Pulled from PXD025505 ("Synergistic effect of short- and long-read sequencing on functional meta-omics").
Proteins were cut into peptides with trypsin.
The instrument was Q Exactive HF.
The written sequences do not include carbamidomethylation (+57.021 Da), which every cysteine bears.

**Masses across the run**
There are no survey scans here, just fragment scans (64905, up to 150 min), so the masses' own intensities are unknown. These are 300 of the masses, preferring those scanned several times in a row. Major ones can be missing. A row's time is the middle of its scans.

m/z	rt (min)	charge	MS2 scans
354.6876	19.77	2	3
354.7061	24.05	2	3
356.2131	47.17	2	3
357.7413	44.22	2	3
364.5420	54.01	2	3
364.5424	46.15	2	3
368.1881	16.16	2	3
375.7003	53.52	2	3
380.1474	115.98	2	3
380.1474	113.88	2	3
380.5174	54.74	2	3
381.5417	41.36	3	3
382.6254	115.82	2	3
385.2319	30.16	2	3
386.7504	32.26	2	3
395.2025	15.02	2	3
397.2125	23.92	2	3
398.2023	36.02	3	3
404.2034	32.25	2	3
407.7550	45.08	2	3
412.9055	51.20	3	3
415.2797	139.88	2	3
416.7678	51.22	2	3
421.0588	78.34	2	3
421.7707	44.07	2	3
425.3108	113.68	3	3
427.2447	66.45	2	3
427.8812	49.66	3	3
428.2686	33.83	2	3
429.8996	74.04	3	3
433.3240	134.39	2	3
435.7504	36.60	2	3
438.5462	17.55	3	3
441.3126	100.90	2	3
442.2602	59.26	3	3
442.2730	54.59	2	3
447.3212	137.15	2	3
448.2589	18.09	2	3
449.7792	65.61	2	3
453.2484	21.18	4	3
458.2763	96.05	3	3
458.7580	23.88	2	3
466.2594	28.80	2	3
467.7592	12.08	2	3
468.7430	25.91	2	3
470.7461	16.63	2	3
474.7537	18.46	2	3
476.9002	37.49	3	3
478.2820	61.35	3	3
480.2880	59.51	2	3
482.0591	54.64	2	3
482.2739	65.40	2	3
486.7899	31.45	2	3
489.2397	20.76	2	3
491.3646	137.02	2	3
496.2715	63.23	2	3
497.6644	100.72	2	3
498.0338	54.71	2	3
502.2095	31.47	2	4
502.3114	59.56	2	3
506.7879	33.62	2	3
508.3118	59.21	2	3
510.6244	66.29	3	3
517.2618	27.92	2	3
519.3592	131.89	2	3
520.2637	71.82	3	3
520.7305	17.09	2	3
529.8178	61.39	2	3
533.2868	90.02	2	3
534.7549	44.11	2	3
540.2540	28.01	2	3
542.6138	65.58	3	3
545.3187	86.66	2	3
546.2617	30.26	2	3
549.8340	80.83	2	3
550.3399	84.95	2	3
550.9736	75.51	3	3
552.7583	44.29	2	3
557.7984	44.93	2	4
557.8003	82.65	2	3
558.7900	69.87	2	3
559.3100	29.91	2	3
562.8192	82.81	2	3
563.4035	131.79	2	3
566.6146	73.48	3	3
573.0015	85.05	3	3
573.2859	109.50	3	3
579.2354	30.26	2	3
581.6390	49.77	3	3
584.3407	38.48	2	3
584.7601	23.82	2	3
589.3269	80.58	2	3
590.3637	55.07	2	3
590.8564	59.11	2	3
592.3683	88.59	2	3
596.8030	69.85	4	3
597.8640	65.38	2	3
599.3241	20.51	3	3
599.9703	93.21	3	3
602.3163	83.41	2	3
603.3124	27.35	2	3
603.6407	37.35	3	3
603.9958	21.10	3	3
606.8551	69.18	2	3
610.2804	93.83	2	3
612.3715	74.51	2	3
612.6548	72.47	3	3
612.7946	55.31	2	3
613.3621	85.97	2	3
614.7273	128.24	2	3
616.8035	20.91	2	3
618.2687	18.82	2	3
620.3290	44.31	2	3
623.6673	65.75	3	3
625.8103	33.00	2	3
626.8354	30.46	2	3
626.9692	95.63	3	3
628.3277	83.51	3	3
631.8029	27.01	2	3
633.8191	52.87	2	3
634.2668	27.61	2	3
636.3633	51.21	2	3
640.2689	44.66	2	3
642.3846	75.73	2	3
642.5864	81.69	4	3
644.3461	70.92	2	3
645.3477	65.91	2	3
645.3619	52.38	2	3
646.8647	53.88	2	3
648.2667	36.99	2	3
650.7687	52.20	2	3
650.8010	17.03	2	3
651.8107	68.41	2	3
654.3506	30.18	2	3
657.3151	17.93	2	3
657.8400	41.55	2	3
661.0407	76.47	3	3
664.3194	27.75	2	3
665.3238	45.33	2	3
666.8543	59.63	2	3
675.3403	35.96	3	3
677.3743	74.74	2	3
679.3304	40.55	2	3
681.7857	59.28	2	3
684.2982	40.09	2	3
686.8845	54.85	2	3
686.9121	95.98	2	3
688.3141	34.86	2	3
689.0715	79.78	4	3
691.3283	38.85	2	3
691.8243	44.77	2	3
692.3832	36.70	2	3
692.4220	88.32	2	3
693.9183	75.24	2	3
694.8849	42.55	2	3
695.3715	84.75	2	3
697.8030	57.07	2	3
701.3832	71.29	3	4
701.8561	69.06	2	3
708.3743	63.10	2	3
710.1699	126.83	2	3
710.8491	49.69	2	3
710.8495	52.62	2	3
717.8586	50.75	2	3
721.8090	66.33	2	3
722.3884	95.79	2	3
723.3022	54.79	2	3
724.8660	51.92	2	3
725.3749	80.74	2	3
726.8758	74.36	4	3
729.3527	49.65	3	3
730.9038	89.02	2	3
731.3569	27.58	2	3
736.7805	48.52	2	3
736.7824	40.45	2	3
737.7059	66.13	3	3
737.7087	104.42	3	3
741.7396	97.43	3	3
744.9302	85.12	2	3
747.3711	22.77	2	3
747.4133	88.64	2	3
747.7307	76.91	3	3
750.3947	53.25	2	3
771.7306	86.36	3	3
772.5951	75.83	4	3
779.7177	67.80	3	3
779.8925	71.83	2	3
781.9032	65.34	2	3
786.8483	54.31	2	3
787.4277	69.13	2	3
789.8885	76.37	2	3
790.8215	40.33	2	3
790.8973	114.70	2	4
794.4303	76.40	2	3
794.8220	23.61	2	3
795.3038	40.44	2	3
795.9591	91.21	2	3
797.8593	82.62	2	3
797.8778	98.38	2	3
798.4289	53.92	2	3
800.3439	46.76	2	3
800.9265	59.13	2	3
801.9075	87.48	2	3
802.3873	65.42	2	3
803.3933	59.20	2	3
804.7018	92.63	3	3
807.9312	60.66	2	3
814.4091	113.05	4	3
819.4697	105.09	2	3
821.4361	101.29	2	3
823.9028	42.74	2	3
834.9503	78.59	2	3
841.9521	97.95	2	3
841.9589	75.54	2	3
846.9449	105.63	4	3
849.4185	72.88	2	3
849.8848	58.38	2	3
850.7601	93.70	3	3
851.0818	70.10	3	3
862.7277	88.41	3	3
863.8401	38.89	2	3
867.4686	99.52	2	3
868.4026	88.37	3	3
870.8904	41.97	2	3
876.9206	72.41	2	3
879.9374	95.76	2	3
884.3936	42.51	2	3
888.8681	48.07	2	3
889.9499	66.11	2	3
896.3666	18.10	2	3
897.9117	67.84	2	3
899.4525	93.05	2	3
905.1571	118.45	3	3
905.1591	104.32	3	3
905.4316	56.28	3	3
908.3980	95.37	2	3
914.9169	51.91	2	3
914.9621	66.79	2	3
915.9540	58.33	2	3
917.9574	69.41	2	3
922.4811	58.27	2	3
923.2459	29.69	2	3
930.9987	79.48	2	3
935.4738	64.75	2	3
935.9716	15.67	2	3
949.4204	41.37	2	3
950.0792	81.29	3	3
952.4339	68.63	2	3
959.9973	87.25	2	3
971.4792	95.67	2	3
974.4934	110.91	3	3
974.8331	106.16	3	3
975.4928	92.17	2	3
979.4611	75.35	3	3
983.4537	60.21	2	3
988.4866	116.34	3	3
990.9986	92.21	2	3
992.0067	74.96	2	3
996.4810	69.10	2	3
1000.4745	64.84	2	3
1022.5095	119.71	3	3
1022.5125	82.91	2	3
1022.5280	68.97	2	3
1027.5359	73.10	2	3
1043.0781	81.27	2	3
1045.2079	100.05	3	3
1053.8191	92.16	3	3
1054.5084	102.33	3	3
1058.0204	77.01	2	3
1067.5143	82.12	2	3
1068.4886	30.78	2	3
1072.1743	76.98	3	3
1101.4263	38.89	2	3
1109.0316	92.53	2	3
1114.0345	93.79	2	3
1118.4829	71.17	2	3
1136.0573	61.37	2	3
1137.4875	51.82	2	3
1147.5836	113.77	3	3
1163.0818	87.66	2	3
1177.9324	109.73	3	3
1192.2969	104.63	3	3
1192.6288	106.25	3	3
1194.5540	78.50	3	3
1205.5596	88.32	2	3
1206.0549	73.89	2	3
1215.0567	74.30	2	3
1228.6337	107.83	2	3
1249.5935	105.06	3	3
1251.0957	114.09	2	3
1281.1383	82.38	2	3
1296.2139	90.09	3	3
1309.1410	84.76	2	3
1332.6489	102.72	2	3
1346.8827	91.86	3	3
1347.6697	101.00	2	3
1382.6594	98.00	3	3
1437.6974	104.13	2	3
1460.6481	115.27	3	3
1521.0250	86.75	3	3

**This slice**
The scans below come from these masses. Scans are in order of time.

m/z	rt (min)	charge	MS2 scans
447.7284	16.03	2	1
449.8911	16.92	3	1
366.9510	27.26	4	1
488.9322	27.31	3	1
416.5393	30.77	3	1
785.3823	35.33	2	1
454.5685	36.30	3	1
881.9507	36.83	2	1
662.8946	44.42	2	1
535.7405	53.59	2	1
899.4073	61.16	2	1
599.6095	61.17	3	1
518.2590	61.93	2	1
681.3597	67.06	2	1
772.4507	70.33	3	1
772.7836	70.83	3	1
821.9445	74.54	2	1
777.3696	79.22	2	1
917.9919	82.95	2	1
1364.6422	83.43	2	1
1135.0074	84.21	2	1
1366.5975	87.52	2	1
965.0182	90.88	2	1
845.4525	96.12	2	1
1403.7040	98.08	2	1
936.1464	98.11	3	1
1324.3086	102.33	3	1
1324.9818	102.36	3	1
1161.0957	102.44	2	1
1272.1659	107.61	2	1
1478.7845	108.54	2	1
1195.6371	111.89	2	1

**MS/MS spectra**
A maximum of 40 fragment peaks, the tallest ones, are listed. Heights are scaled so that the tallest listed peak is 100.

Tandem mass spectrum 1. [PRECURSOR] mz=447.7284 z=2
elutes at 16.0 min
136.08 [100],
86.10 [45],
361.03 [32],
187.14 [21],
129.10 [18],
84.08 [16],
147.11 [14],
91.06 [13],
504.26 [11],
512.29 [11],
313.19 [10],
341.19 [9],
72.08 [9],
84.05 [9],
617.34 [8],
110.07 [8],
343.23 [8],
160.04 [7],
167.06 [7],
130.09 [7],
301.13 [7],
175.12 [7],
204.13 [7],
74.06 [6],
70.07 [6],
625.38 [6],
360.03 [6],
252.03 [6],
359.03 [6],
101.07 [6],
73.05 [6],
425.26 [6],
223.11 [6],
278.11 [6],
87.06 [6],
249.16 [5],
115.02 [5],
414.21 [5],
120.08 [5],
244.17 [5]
Best candidate: GGYIYHGK
Confidence: 0.99
Annotation:
mz,ion
84.08,immonium K-NH3
86.10,immonium L/I
87.06,a2
110.07,immonium H
129.10,y1-H2O
130.09,y1-NH3
136.08,immonium Y
147.11,y1
204.13,y2
278.11,b3
301.13,YH internal
341.19,y3
414.21,IYH internal
504.26,y4
617.34,y5

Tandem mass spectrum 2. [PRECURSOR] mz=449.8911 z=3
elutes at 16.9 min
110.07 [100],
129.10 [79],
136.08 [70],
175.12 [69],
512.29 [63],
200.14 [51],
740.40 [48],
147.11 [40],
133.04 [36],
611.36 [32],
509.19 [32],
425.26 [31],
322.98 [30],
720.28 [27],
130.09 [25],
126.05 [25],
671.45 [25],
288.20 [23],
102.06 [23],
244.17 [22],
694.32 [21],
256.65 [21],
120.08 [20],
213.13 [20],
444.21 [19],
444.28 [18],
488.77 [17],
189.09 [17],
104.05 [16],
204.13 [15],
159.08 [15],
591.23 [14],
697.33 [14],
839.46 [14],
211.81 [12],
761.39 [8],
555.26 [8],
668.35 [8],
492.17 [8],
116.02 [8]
Best candidate: CPNHVEVSHIR
Confidence: 0.99
Annotation:
mz,ion
102.06,immonium E
110.07,immonium H
133.04,a1
175.12,y1
213.13,y3++
256.65,y4++
288.20,y2
425.26,y3
444.21,precursor-NH3+++
488.77,y8++
492.17,b4-NH3
509.19,b4
512.29,y4
591.23,b5-NH3
611.36,y5
720.28,b6-NH3
740.40,y6

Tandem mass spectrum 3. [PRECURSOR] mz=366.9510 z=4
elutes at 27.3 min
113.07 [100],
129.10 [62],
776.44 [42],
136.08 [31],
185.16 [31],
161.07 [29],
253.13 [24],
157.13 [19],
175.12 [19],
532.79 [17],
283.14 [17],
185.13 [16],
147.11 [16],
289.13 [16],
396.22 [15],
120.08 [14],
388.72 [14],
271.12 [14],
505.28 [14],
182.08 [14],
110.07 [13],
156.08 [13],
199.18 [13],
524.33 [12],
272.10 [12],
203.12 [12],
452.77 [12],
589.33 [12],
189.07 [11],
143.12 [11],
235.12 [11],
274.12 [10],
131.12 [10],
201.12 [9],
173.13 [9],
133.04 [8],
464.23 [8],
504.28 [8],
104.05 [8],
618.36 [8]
Best candidate: GMVLCKPGQIKPH
Confidence: 0.99
Annotation:
mz,ion
104.05,immonium M
110.07,immonium H
133.04,immonium C(cam)
156.08,y1
161.07,a2
189.07,b2
235.12,y2-H2O
253.13,y2
283.14,PGQ internal
388.72,y7++
396.22,PGQI internal
452.77,y8++
532.79,y9++
589.33,y10++
776.44,y7

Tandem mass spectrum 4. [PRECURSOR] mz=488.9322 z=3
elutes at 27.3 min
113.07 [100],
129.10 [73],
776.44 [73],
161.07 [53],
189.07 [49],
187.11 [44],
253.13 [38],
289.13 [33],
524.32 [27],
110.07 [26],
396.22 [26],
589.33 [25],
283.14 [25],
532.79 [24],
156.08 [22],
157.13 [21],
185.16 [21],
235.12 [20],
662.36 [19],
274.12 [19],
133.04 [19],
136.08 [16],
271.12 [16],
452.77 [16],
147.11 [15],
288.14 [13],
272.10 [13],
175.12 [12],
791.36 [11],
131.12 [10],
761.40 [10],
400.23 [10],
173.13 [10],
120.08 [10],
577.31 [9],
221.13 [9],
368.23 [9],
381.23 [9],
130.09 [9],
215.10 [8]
Same neutral mass as scan 3, in a different charge state and at about the same time. Shared peaks include that scan's b2, y1, y2, y7, y8++, y9++ and y10++.
Best candidate: GMVLCKPGQIKPH
Confidence: 0.99
Annotation:
mz,ion
110.07,immonium H
133.04,immonium C(cam)
156.08,y1
161.07,a2
189.07,b2
235.12,y2-H2O
253.13,y2
283.14,PGQ internal
288.14,b3
381.23,y3
396.22,PGQI internal
452.77,y8++
524.32,PGQIK internal
532.79,y9++
589.33,y10++
662.36,y6-NH3
776.44,y7

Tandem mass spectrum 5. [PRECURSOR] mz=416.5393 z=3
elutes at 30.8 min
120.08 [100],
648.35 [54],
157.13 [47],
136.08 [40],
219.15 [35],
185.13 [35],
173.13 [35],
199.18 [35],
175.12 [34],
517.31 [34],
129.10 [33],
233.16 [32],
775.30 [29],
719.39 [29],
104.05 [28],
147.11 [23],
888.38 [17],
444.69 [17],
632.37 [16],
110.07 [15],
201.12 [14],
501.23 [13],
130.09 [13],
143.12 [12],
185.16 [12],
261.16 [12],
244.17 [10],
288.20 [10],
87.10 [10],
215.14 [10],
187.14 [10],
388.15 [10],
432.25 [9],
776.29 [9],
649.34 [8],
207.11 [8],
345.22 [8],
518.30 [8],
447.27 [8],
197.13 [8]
Best candidate: VFIINCHGCK
Confidence: 0.90
Annotation:
mz,ion
110.07,immonium H
120.08,immonium F
129.10,y1-H2O
130.09,y1-NH3
147.11,y1
219.15,a2
388.15,y6++
444.69,y7++
501.23,y4
775.30,y6
888.38,y7

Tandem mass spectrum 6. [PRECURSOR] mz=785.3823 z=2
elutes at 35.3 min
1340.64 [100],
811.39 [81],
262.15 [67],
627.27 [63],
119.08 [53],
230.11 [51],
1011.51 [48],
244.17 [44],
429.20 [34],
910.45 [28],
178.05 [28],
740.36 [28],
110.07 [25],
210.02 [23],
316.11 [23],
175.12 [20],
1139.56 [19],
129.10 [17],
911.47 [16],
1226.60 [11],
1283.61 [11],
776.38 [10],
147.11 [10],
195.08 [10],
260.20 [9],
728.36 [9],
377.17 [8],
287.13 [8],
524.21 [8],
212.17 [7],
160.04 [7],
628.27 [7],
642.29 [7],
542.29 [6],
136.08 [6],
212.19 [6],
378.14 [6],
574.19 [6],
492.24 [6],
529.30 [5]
Best candidate: TQGGSQTVAISYDSR
Confidence: 0.99
Annotation:
mz,ion
136.08,immonium Y
175.12,y1
230.11,b2
262.15,y2
287.13,b3
377.17,y3
627.27,y5
740.36,y6
776.38,precursor-H2O++
811.39,y7
910.45,y8
1011.51,y9
1139.56,y10
1226.60,y11
1283.61,y12
1340.64,y13

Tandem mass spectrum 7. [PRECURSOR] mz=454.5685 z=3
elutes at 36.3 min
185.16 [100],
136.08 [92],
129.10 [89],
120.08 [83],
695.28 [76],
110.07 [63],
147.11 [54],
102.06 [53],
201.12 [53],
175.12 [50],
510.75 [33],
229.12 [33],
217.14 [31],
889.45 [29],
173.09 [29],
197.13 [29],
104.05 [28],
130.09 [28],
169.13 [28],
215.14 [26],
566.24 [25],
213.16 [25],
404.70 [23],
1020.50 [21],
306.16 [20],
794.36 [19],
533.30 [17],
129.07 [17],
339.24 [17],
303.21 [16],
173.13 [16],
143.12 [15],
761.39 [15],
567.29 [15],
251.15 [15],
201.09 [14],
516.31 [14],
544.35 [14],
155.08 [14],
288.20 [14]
Best candidate: VEIMECRPLSK
Confidence: 0.90
Annotation:
mz,ion
102.06,immonium E
104.05,immonium M
129.10,y1-H2O
130.09,y1-NH3
147.11,y1
201.12,a2
229.12,b2
510.75,y8++
567.29,y9++
889.45,y7
1020.50,y8

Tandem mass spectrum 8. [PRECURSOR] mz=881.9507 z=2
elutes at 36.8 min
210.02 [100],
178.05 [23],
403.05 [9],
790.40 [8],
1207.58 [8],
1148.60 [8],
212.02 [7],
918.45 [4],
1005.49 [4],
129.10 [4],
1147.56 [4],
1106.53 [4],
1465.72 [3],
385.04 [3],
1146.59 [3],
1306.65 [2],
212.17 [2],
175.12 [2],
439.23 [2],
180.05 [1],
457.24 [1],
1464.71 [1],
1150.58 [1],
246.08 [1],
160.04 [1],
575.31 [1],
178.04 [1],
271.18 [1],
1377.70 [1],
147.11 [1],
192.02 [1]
Best candidate: AAGVTAVSTSGAPGSSSSIR
Confidence: 0.90
Annotation:
mz,ion
175.12,y1
271.18,y2-NH3
790.40,y8
918.45,y10
1005.49,y11
1106.53,y12
1464.71,y16

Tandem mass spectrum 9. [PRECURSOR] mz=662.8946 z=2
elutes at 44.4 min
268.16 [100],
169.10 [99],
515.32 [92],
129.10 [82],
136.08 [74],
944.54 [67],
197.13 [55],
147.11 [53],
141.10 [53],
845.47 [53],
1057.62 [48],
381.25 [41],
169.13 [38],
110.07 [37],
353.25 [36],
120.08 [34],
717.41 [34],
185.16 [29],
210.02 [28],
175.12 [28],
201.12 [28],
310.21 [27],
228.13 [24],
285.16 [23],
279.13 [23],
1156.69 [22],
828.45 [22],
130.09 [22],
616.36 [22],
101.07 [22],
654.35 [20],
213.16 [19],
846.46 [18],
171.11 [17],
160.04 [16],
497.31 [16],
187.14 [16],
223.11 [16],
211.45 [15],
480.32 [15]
Best candidate: APVIVQTTPGTLK
Confidence: 0.99
Annotation:
mz,ion
101.07,immonium Q
129.10,y1-H2O
130.09,y1-NH3
141.10,a2
147.11,y1
169.10,b2
169.13,PV-CO internal
185.16,VI-CO internal
197.13,PV internal
213.16,VI internal
228.13,VQ internal
268.16,b3
310.21,PVI internal
353.25,a4
381.25,b4
480.32,b5
497.31,y5-H2O
515.32,y5
616.36,y6
717.41,y7
828.45,y8-NH3
845.47,y8
944.54,y9
1057.62,y10
1156.69,y11

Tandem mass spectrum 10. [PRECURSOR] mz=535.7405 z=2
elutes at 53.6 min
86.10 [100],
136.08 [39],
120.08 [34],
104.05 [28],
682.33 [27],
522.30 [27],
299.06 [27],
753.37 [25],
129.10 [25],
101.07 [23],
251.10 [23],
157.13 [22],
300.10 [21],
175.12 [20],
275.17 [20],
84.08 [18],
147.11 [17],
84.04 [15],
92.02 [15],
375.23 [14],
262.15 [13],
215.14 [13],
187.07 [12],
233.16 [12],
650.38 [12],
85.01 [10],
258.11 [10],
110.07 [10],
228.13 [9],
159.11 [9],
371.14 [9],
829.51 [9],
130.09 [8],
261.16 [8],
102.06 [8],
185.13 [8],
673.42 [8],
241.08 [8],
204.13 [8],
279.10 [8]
Best candidate: EGMACFLSR
Confidence: 0.99
Annotation:
mz,ion
84.04,immonium E-H2O
86.10,immonium L/I
102.06,a1
104.05,immonium M
120.08,immonium F
175.12,y1
187.07,b2
233.16,FL-CO internal
261.16,FL internal
262.15,y2
300.10,b3-H2O
371.14,b4-H2O
375.23,y3
522.30,y4
682.33,y5
753.37,y6

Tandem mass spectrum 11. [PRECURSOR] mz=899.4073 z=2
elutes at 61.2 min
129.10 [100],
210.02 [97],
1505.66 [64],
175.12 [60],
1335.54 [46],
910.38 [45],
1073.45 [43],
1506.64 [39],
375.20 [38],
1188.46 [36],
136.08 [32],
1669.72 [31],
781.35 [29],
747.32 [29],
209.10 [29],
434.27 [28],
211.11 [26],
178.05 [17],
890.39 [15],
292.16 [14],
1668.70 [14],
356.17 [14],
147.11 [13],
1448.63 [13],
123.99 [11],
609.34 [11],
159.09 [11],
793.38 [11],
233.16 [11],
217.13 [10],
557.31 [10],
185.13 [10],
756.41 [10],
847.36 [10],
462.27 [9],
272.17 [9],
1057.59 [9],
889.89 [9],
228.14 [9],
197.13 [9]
Best candidate: KYGLFDYYGAEDAER selected as M+1
Confidence: 0.99
Annotation:
mz,ion
136.08,immonium Y
175.12,y1
292.16,b2
375.20,y3
434.27,a4
462.27,b4
609.34,b5
747.32,y7
889.89,precursor-H2O++
890.39,precursor-NH3++
910.38,y8
1073.45,y9
1188.46,y10
1335.54,y11
1448.63,y12
1505.66,y13
1668.70,y14

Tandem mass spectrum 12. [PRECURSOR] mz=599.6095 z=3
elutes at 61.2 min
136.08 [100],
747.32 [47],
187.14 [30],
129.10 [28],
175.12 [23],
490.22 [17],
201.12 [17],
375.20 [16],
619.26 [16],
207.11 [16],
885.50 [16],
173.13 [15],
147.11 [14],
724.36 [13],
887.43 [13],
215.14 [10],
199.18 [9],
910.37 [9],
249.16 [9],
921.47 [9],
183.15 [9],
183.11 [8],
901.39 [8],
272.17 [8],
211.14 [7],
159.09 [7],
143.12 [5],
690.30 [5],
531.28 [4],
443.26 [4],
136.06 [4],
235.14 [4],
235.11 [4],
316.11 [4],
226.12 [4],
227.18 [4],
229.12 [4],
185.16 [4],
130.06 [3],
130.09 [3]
Best candidate: KYGLFDYYGAEDAER
Confidence: 0.99
Annotation:
mz,ion
136.08,immonium Y
175.12,y1
316.11,AED internal
375.20,y3
490.22,y4
619.26,y5
690.30,y6
724.36,b6
747.32,y7
887.43,b7
910.37,y8

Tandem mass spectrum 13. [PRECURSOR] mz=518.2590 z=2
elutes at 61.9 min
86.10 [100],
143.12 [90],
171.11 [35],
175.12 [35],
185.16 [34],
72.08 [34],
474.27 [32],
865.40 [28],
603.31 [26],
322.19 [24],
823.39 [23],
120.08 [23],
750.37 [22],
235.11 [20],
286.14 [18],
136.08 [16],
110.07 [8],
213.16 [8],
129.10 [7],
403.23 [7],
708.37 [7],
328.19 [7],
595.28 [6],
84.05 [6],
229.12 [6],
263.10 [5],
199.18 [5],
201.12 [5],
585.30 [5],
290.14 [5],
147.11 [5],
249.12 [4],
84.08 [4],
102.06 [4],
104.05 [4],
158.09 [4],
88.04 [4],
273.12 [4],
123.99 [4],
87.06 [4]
Best candidate: GLDFEALDR
Confidence: 0.99
Annotation:
mz,ion
84.05,immonium E-H2O
86.10,immonium L/I
88.04,immonium D
102.06,immonium E
120.08,immonium F
143.12,a2
158.09,y1-NH3
171.11,b2
175.12,y1
201.12,LD-CO internal
229.12,LD internal
235.11,DF-CO internal
263.10,DF internal
273.12,y2-NH3
286.14,b3
290.14,y2
403.23,y3
474.27,y4
585.30,y5-H2O
603.31,y5
750.37,y6
865.40,y7

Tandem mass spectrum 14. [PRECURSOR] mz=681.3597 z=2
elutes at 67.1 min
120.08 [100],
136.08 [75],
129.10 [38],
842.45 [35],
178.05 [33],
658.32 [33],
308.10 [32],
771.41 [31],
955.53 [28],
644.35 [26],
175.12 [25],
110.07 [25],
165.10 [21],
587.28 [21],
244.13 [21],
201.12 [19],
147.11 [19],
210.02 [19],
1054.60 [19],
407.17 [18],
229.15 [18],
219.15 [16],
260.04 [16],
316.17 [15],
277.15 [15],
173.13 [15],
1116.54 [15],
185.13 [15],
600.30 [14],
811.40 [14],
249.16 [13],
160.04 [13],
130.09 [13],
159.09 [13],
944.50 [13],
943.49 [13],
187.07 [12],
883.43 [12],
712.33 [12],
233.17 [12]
Best candidate: FCVLALAGGNSPR
Confidence: 0.85
Annotation:
mz,ion
120.08,immonium F
175.12,y1
308.10,b2
407.17,b3
658.32,y7
771.41,y8
842.45,y9
955.53,y10
1054.60,y11

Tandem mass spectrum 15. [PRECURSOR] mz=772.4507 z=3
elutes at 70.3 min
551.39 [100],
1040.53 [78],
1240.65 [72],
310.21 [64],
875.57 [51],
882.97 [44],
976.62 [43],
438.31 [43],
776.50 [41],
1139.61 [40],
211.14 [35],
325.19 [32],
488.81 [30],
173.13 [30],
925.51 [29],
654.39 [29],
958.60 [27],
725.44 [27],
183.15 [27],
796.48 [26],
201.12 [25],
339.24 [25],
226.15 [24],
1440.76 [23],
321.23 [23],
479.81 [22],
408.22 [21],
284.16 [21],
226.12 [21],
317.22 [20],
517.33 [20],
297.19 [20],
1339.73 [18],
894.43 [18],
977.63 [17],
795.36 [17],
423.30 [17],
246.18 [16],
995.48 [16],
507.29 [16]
Best candidate: KPIVIPAGVTVTVDEAAHTVAVK
Confidence: 0.95
Annotation:
mz,ion
173.13,VT-CO internal
201.12,VT internal
211.14,b4-NH3++
226.12,PAG internal
226.15,b2
246.18,y2
310.21,PIV internal
317.22,y3
321.23,b3-H2O
325.19,PAGV internal
339.24,b3
423.30,PIVI internal
438.31,b4
479.81,b10-H2O++
488.81,b10++
517.33,y5
551.39,b5
654.39,y6
725.44,y7
776.50,b8
796.48,y8
875.57,b9
882.97,y18++
925.51,y9
958.60,b10-H2O
976.62,b10
1040.53,y10
1139.61,y11
1240.65,y12
1339.73,y13
1440.76,y14

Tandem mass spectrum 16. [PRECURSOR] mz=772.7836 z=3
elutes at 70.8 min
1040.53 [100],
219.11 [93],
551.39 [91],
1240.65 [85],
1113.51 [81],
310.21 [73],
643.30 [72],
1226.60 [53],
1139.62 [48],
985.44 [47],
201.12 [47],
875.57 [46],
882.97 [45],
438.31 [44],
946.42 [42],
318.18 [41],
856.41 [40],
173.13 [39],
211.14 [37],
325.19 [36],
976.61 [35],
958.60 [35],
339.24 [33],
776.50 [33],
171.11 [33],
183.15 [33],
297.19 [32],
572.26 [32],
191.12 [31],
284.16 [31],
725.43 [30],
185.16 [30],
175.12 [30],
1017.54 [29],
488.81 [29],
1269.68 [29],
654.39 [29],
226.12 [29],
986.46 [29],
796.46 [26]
Best candidate: KPIVIPAGVTVTVDEAAHTVAVK selected as M+1
Confidence: 0.98
Annotation:
mz,ion
171.11,VA internal
173.13,VT-CO internal
201.12,VT internal
211.14,b4-NH3++
226.12,PAG internal
310.21,PIV internal
325.19,PAGV internal
339.24,b3
438.31,b4
488.81,b10++
551.39,b5
654.39,y6
725.43,y7
776.50,b8
796.46,y8
875.57,b9
882.97,y18++
958.60,b10-H2O
976.61,b10
1040.53,y10
1240.65,y12

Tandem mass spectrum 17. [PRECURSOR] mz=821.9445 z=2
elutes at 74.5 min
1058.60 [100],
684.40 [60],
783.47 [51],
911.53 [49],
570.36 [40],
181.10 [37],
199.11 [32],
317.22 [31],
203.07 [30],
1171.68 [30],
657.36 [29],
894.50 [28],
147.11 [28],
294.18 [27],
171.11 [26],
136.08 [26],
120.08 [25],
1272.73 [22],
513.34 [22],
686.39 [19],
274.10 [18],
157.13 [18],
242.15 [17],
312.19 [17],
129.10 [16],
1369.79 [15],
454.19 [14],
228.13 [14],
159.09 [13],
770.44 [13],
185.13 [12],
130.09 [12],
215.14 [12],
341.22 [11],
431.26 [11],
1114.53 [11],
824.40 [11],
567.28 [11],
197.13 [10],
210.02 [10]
Best candidate: SDAPTLFQVNGPVGLK
Confidence: 0.99
Annotation:
mz,ion
120.08,immonium F
129.10,y1-H2O
130.09,y1-NH3
147.11,y1
171.11,GL internal
181.10,PT-H2O internal
197.13,PV internal
199.11,PT internal
203.07,b2
215.14,TL internal
228.13,QV internal
274.10,b3
294.18,PTL-H2O internal
312.19,PTL internal
317.22,y3
454.19,b5-H2O
513.34,y5
567.28,b6-H2O
570.36,y6
684.40,y7
783.47,y8
894.50,y9-NH3
911.53,y9
1058.60,y10
1171.68,y11
1272.73,y12
1369.79,y13

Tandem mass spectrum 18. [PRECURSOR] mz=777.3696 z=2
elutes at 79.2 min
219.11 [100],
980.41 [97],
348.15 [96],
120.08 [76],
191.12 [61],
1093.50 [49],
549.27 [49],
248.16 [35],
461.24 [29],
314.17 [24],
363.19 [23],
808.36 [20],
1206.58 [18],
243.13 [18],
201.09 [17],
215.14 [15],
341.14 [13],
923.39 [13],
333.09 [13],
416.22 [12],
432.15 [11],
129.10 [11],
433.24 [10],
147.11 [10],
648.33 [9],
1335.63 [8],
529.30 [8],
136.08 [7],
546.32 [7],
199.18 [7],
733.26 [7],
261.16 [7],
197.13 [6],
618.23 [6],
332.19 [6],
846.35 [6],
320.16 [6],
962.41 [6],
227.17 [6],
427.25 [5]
Best candidate: FAELLGDCVWDTK
Confidence: 0.99
Annotation:
mz,ion
120.08,immonium F
129.10,y1-H2O
147.11,y1
191.12,a2
199.18,LL-CO internal
201.09,AE internal
215.14,EL-CO internal
219.11,b2
227.17,LL internal
243.13,EL internal
248.16,y2
314.17,AEL internal
320.16,a3
333.09,GDC internal
348.15,b3
363.19,y3
427.25,AELL internal
432.15,GDCV internal
433.24,a4
461.24,b4
549.27,y4
648.33,y5
808.36,y6
923.39,y7
962.41,y8-H2O
980.41,y8
1093.50,y9
1206.58,y10
1335.63,y11

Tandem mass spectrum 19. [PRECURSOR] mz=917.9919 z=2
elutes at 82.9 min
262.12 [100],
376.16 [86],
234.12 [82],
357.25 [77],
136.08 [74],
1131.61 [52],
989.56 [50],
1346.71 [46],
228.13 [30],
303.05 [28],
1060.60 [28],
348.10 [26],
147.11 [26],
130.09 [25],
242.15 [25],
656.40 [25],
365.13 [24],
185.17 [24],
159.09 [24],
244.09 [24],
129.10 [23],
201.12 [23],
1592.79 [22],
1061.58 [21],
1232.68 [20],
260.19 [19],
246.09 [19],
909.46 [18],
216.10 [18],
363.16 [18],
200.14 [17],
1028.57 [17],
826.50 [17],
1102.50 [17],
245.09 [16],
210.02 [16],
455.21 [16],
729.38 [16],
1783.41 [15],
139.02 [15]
Best candidate: NFNLNTAAYLEVQPLK
Confidence: 0.99
Annotation:
mz,ion
129.10,y1-H2O
130.09,y1-NH3
136.08,immonium Y
147.11,y1
200.14,NL-CO internal
216.10,NT internal
228.13,NL internal
234.12,a2
245.09,b2-NH3
260.19,y2
262.12,b2
357.25,y3
376.16,b3
826.50,y7
909.46,precursor-NH3++
989.56,y8
1060.60,y9
1232.68,y11
1346.71,y12

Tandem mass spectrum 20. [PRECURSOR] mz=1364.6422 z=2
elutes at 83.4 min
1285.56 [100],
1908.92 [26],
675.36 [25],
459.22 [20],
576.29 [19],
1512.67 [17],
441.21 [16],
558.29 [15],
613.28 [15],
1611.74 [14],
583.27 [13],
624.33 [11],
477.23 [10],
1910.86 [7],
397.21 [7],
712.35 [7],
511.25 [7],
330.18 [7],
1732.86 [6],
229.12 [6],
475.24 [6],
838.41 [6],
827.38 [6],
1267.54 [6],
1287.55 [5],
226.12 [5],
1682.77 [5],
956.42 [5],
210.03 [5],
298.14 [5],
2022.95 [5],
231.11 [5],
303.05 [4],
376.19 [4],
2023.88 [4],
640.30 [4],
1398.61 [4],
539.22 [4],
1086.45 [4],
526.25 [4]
Best candidate: EVFTVENPEAVNIPMTEDVSESYK selected as M+1
Confidence: 0.99
Annotation:
mz,ion
229.12,b2
298.14,PEA internal
376.19,b3
397.21,y3
459.22,b4-H2O
477.23,b4
511.25,PEAVN internal
526.25,y4
558.29,b5-H2O
613.28,y5
624.33,PEAVNI internal
712.35,y6
827.38,y7
956.42,y8
1267.54,y11-H2O
1285.56,y11
1682.77,y15

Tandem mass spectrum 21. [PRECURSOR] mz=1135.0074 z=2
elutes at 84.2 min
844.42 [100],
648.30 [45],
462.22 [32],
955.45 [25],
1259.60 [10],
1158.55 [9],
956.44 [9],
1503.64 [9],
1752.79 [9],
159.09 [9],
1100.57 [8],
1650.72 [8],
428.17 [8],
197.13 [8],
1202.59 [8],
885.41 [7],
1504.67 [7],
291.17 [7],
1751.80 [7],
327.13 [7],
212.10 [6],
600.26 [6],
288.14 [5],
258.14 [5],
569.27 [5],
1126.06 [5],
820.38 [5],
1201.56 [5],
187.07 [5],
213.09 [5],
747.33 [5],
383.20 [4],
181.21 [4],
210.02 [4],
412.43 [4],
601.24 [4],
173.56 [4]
Best candidate: DTQTATFDETWQPVWGEEK selected as M+1
Confidence: 0.90
Annotation:
mz,ion
159.09,immonium W
187.07,GE internal
197.13,PV internal
258.14,y2-H2O
327.13,b3-H2O
428.17,b4-H2O
462.22,y4
569.27,PVWGE internal
600.26,b6-H2O
601.24,b6-NH3
648.30,y5
747.33,b7-H2O
844.42,y7
955.45,y8-NH3
1158.55,y9
1259.60,y10
1503.64,b13-H2O
1650.72,y13
1751.80,y14
1752.79,y14 iso1

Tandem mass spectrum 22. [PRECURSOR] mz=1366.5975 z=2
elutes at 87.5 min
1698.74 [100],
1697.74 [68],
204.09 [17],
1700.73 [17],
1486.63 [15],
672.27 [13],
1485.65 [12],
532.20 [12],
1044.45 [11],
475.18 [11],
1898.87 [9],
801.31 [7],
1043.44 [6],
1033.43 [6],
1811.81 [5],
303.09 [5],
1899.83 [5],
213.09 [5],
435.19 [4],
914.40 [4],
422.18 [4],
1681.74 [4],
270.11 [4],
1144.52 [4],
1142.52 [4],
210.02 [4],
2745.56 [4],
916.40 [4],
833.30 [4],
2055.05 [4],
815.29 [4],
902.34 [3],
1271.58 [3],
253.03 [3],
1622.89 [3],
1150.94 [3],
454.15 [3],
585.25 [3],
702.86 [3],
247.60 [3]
Best candidate: GPDFDWDSIPDSQQVEIESYCSR selected as M+2
Confidence: 0.95
Annotation:
mz,ion
270.11,b3
422.18,y3
475.18,PDFD internal
532.20,b5
585.25,y4
672.27,y5
801.31,y6
815.29,b7-H2O
833.30,b7
902.34,b8-H2O
914.40,y7
1033.43,b9
1043.44,y8
1044.45,y8 iso1
1142.52,y9
1485.65,y12
1697.74,y14
1698.74,y14 iso1

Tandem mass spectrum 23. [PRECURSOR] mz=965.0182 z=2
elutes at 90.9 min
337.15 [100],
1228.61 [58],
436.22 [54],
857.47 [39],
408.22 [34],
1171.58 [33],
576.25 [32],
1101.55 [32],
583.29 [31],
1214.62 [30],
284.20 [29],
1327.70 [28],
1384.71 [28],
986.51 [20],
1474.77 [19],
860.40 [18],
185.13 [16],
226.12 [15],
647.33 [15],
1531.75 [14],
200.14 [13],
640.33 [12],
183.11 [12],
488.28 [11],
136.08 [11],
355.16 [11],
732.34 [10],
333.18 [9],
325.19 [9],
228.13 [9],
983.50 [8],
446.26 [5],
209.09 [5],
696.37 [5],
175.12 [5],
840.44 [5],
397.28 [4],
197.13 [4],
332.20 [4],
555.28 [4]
Best candidate: ALVIFGVGPLTGAGVPCSGR selected as M+1
Confidence: 0.90
Annotation:
mz,ion
175.12,y1
185.13,b2
228.13,AGV internal
284.20,b3
325.19,AGVP internal
397.28,b4
576.25,y5
732.34,y7
860.40,y9
1171.58,y12
1228.61,y13
1384.71,y15
1531.75,y16

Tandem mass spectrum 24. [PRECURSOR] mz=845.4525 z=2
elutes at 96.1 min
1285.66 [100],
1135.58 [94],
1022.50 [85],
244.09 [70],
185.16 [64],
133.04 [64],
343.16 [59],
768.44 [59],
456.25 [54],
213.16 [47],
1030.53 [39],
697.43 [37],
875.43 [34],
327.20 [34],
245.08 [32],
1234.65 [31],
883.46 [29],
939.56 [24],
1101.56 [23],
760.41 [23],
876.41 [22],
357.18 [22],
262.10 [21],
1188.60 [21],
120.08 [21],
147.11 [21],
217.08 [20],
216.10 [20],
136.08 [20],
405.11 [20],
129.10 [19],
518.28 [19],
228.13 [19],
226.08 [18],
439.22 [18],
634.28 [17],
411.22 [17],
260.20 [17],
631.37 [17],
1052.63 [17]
Best candidate: VLNEVIFDELEEIK
Confidence: 0.99
Annotation:
mz,ion
120.08,immonium F
129.10,y1-H2O
147.11,y1
185.16,a2
213.16,b2
216.10,NE-CO internal
217.08,DE-CO internal
226.08,NE-H2O internal
228.13,LN internal
244.09,NE internal
245.08,DE internal
260.20,y2
327.20,b3
343.16,NEV internal
357.18,LNE internal
439.22,b4-NH3
456.25,b4
518.28,y4
631.37,y5
760.41,y6
875.43,y7
1022.50,y8
1135.58,y9
1234.65,y10

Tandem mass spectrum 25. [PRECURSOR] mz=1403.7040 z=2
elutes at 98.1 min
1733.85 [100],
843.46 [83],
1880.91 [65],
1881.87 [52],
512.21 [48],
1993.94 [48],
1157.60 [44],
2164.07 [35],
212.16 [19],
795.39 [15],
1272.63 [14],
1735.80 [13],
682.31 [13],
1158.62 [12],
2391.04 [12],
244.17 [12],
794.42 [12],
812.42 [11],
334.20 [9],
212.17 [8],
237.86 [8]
Best candidate: QNTNALGIIFPNSYDNTVPELVTER selected as M+1
Confidence: 0.85
Annotation:
mz,ion
512.21,b5-NH3
682.31,b7-NH3
794.42,b8-H2O
795.39,b8-NH3
812.42,b8
843.46,y7
1157.60,y10
1272.63,y11
1733.85,y15
1880.91,y16
1993.94,y17
2164.07,y19

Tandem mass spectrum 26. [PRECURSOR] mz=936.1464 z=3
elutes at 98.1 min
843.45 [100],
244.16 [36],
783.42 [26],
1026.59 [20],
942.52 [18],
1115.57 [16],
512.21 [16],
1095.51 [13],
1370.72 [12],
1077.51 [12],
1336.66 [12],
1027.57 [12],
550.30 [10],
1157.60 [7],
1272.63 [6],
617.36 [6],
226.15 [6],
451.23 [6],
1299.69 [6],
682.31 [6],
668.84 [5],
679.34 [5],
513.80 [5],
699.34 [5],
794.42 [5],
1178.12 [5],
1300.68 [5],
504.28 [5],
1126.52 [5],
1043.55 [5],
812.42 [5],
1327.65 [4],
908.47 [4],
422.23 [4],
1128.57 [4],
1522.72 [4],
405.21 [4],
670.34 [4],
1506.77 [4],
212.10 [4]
Best candidate: QNTNALGIIFPNSYDNTVPELVTER selected as M+1
Confidence: 0.85
Annotation:
mz,ion
212.10,PN internal
405.21,y3
422.23,y7++
504.28,y4
512.21,b5-NH3
617.36,y5
682.31,b7-NH3
699.34,b7
794.42,b8-H2O
812.42,b8
843.45,y7
908.47,b9-NH3
942.52,y8
1043.55,y9
1157.60,y10
1272.63,y11
1370.72,b13
1522.72,y13

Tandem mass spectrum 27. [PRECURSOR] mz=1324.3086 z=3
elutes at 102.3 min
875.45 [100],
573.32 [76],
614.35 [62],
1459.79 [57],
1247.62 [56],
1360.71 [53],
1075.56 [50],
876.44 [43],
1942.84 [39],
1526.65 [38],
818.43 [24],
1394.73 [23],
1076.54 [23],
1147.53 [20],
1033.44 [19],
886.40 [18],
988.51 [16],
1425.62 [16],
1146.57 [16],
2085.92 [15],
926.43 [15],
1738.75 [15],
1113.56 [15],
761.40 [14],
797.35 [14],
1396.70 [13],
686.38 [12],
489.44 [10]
Best candidate: VAHYTANEFNYDTPDWLGDTTVVITASLGGSTPETVK selected as M+1
Confidence: 0.90
Annotation:
mz,ion
573.32,y5
761.40,y7
818.43,y8
875.45,y9
886.40,b8
988.51,y10
1075.56,y11
1147.53,b10
1360.71,y14
1425.62,b12
1459.79,y15
1526.65,b13
1738.75,b15

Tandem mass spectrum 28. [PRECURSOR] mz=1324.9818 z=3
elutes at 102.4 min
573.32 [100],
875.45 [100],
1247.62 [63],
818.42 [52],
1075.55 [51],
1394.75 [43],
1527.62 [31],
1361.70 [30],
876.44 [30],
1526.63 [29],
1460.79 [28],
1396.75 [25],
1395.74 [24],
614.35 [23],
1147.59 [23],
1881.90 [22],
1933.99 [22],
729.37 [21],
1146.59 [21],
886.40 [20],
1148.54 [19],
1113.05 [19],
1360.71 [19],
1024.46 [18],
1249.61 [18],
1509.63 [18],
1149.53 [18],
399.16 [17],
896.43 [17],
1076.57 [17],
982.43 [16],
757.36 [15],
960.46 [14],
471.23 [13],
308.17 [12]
Best candidate: VAHYTANEFNYDTPDWLGDTTVVITASLGGSTPETVK selected as M+3
Confidence: 0.75
Also possible: VAHYTANEFN(deam)YDTPDWLGDTTVVITASLGGSTPETVK selected as M+2, probability 0.15
A deamidated peptide is hard to tell from a heavier isotope of the unmodified one.
Annotation (first sequence):
mz,ion
308.17,b3
399.16,PDW internal
471.23,b4
573.32,y5
757.36,b7
818.42,y8
875.45,y9
886.40,b8
1075.55,y11
1146.59,y12
1247.62,y13
1360.71,y14
1509.63,b13-NH3
1526.63,b13

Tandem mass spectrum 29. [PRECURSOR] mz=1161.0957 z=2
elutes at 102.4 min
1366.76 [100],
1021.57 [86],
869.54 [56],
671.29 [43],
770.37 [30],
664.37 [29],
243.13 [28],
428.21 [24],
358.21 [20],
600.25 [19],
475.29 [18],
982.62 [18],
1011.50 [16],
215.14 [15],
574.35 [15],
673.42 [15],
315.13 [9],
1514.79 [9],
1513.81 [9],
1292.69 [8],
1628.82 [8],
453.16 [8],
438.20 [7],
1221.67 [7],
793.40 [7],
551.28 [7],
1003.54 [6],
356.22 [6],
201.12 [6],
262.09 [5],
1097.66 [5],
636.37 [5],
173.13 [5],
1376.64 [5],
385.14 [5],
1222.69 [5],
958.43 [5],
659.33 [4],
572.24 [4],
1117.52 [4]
Best candidate: ELLSSYDFPGDDIPVVVGSALK
Confidence: 0.99
Annotation:
mz,ion
173.13,LS-CO internal
201.12,LS internal
215.14,a2
243.13,b2
356.22,b3
385.14,PGDD internal
453.16,SSYD internal
475.29,y5
574.35,y6
673.42,y7
869.54,y9
982.62,y10
1097.66,y11
1366.76,y14
1513.81,y15
1628.82,y16

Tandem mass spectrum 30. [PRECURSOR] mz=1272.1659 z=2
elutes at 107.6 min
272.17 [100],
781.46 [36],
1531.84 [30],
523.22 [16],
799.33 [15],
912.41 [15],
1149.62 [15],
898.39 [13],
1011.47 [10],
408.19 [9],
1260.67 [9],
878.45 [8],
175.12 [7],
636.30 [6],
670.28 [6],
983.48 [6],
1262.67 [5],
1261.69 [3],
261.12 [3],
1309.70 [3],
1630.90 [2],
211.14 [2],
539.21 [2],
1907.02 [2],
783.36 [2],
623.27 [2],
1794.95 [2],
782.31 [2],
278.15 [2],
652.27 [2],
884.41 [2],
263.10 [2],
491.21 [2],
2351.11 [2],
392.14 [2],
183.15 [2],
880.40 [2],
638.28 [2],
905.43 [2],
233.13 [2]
Best candidate: IPYFDFEVPTALPGVDPAILDPR selected as M+1
Confidence: 0.90
Annotation:
mz,ion
175.12,y1
183.15,a2
211.14,b2
233.13,PY-CO internal
261.12,PY internal
263.10,FD internal
272.17,y2
392.14,DFE internal
408.19,PYF internal
523.22,PYFD internal
539.21,FDFE internal
636.30,b5
670.28,PYFDF internal
781.46,y7
783.36,b6
799.33,PYFDFE internal
884.41,a7
912.41,b7
983.48,a8
1011.47,b8
1149.62,y11
1262.67,precursor-H2O++
1531.84,y15
1630.90,y16
1907.02,y18

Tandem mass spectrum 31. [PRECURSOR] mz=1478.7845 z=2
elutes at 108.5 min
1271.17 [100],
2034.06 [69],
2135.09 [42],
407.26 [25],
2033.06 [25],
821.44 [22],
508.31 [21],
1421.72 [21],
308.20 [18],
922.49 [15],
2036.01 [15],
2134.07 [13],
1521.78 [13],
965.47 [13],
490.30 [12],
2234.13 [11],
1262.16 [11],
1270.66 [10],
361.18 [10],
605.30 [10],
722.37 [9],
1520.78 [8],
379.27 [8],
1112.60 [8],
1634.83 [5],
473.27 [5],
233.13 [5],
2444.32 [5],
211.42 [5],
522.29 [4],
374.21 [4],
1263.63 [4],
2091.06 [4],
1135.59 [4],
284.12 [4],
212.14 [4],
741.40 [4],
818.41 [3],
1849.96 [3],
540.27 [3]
Best candidate: DLGEPPLVTPSSQIVGTQAVFNVLMGER selected as M+2
Confidence: 0.65
Also possible: DLGEPPLVTPSSQ(deam)IVGTQAVFNVLMGER selected as M+1, probability 0.25
A deamidated peptide is hard to tell from a heavier isotope of the unmodified one.
Annotation (first sequence):
mz,ion
284.12,GEP internal
361.18,y3
407.26,PPLV internal
508.31,PPLVT internal
605.30,y5
722.37,b7
818.41,y7
821.44,b8
922.49,b9
965.47,y8
1135.59,y10
1262.16,y24-NH3++
1263.63,y11
1270.66,y24++
1271.17,y24++ iso1
1421.72,y13
1520.78,y14
1521.78,y14 iso1
2033.06,y19
2034.06,y19 iso1
2134.07,y20
2234.13,b22-NH3

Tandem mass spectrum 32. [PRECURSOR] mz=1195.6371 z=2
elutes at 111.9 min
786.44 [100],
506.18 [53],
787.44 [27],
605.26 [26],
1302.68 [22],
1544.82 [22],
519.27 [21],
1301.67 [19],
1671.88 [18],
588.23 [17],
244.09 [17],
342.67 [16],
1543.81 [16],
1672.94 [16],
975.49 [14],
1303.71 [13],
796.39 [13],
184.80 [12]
Best candidate: DFNEVIKEITSIVDGPISGEVK selected as M+1
Confidence: 0.90
Annotation:
mz,ion
244.09,NE internal
506.18,b4
519.27,y5
588.23,b5-NH3
605.26,b5
786.44,y8
975.49,b8
1301.67,y13
1302.68,y13 iso1
1543.81,y15
1544.82,y15 iso1
1671.88,y16

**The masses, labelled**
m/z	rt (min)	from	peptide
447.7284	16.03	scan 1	GGYIYHGK
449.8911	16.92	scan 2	CPNHVEVSHIR
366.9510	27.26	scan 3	GMVLCKPGQIKPH
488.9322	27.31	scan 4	GMVLCKPGQIKPH
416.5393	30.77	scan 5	VFIINCHGCK
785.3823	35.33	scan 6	TQGGSQTVAISYDSR
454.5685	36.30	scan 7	VEIMECRPLSK
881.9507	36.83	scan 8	AAGVTAVSTSGAPGSSSSIR
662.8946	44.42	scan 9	APVIVQTTPGTLK
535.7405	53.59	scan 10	EGMACFLSR
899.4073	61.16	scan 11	KYGLFDYYGAEDAER selected as M+1
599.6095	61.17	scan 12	KYGLFDYYGAEDAER
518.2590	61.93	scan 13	GLDFEALDR
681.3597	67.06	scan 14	FCVLALAGGNSPR
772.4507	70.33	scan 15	KPIVIPAGVTVTVDEAAHTVAVK
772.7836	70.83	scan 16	KPIVIPAGVTVTVDEAAHTVAVK selected as M+1
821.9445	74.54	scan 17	SDAPTLFQVNGPVGLK
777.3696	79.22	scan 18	FAELLGDCVWDTK
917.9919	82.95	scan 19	NFNLNTAAYLEVQPLK
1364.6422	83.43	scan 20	EVFTVENPEAVNIPMTEDVSESYK selected as M+1
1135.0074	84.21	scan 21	DTQTATFDETWQPVWGEEK selected as M+1
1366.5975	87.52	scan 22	GPDFDWDSIPDSQQVEIESYCSR selected as M+2
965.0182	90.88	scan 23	ALVIFGVGPLTGAGVPCSGR selected as M+1
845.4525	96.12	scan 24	VLNEVIFDELEEIK
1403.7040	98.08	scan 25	QNTNALGIIFPNSYDNTVPELVTER selected as M+1
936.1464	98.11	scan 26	QNTNALGIIFPNSYDNTVPELVTER selected as M+1
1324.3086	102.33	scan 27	VAHYTANEFNYDTPDWLGDTTVVITASLGGSTPETVK selected as M+1
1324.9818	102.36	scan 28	VAHYTANEFNYDTPDWLGDTTVVITASLGGSTPETVK selected as M+3 (uncertain)
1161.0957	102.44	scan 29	ELLSSYDFPGDDIPVVVGSALK
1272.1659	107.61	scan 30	IPYFDFEVPTALPGVDPAILDPR selected as M+1
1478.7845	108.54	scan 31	DLGEPPLVTPSSQIVGTQAVFNVLMGER selected as M+2 (uncertain)
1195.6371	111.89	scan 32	DFNEVIKEITSIVDGPISGEVK selected as M+1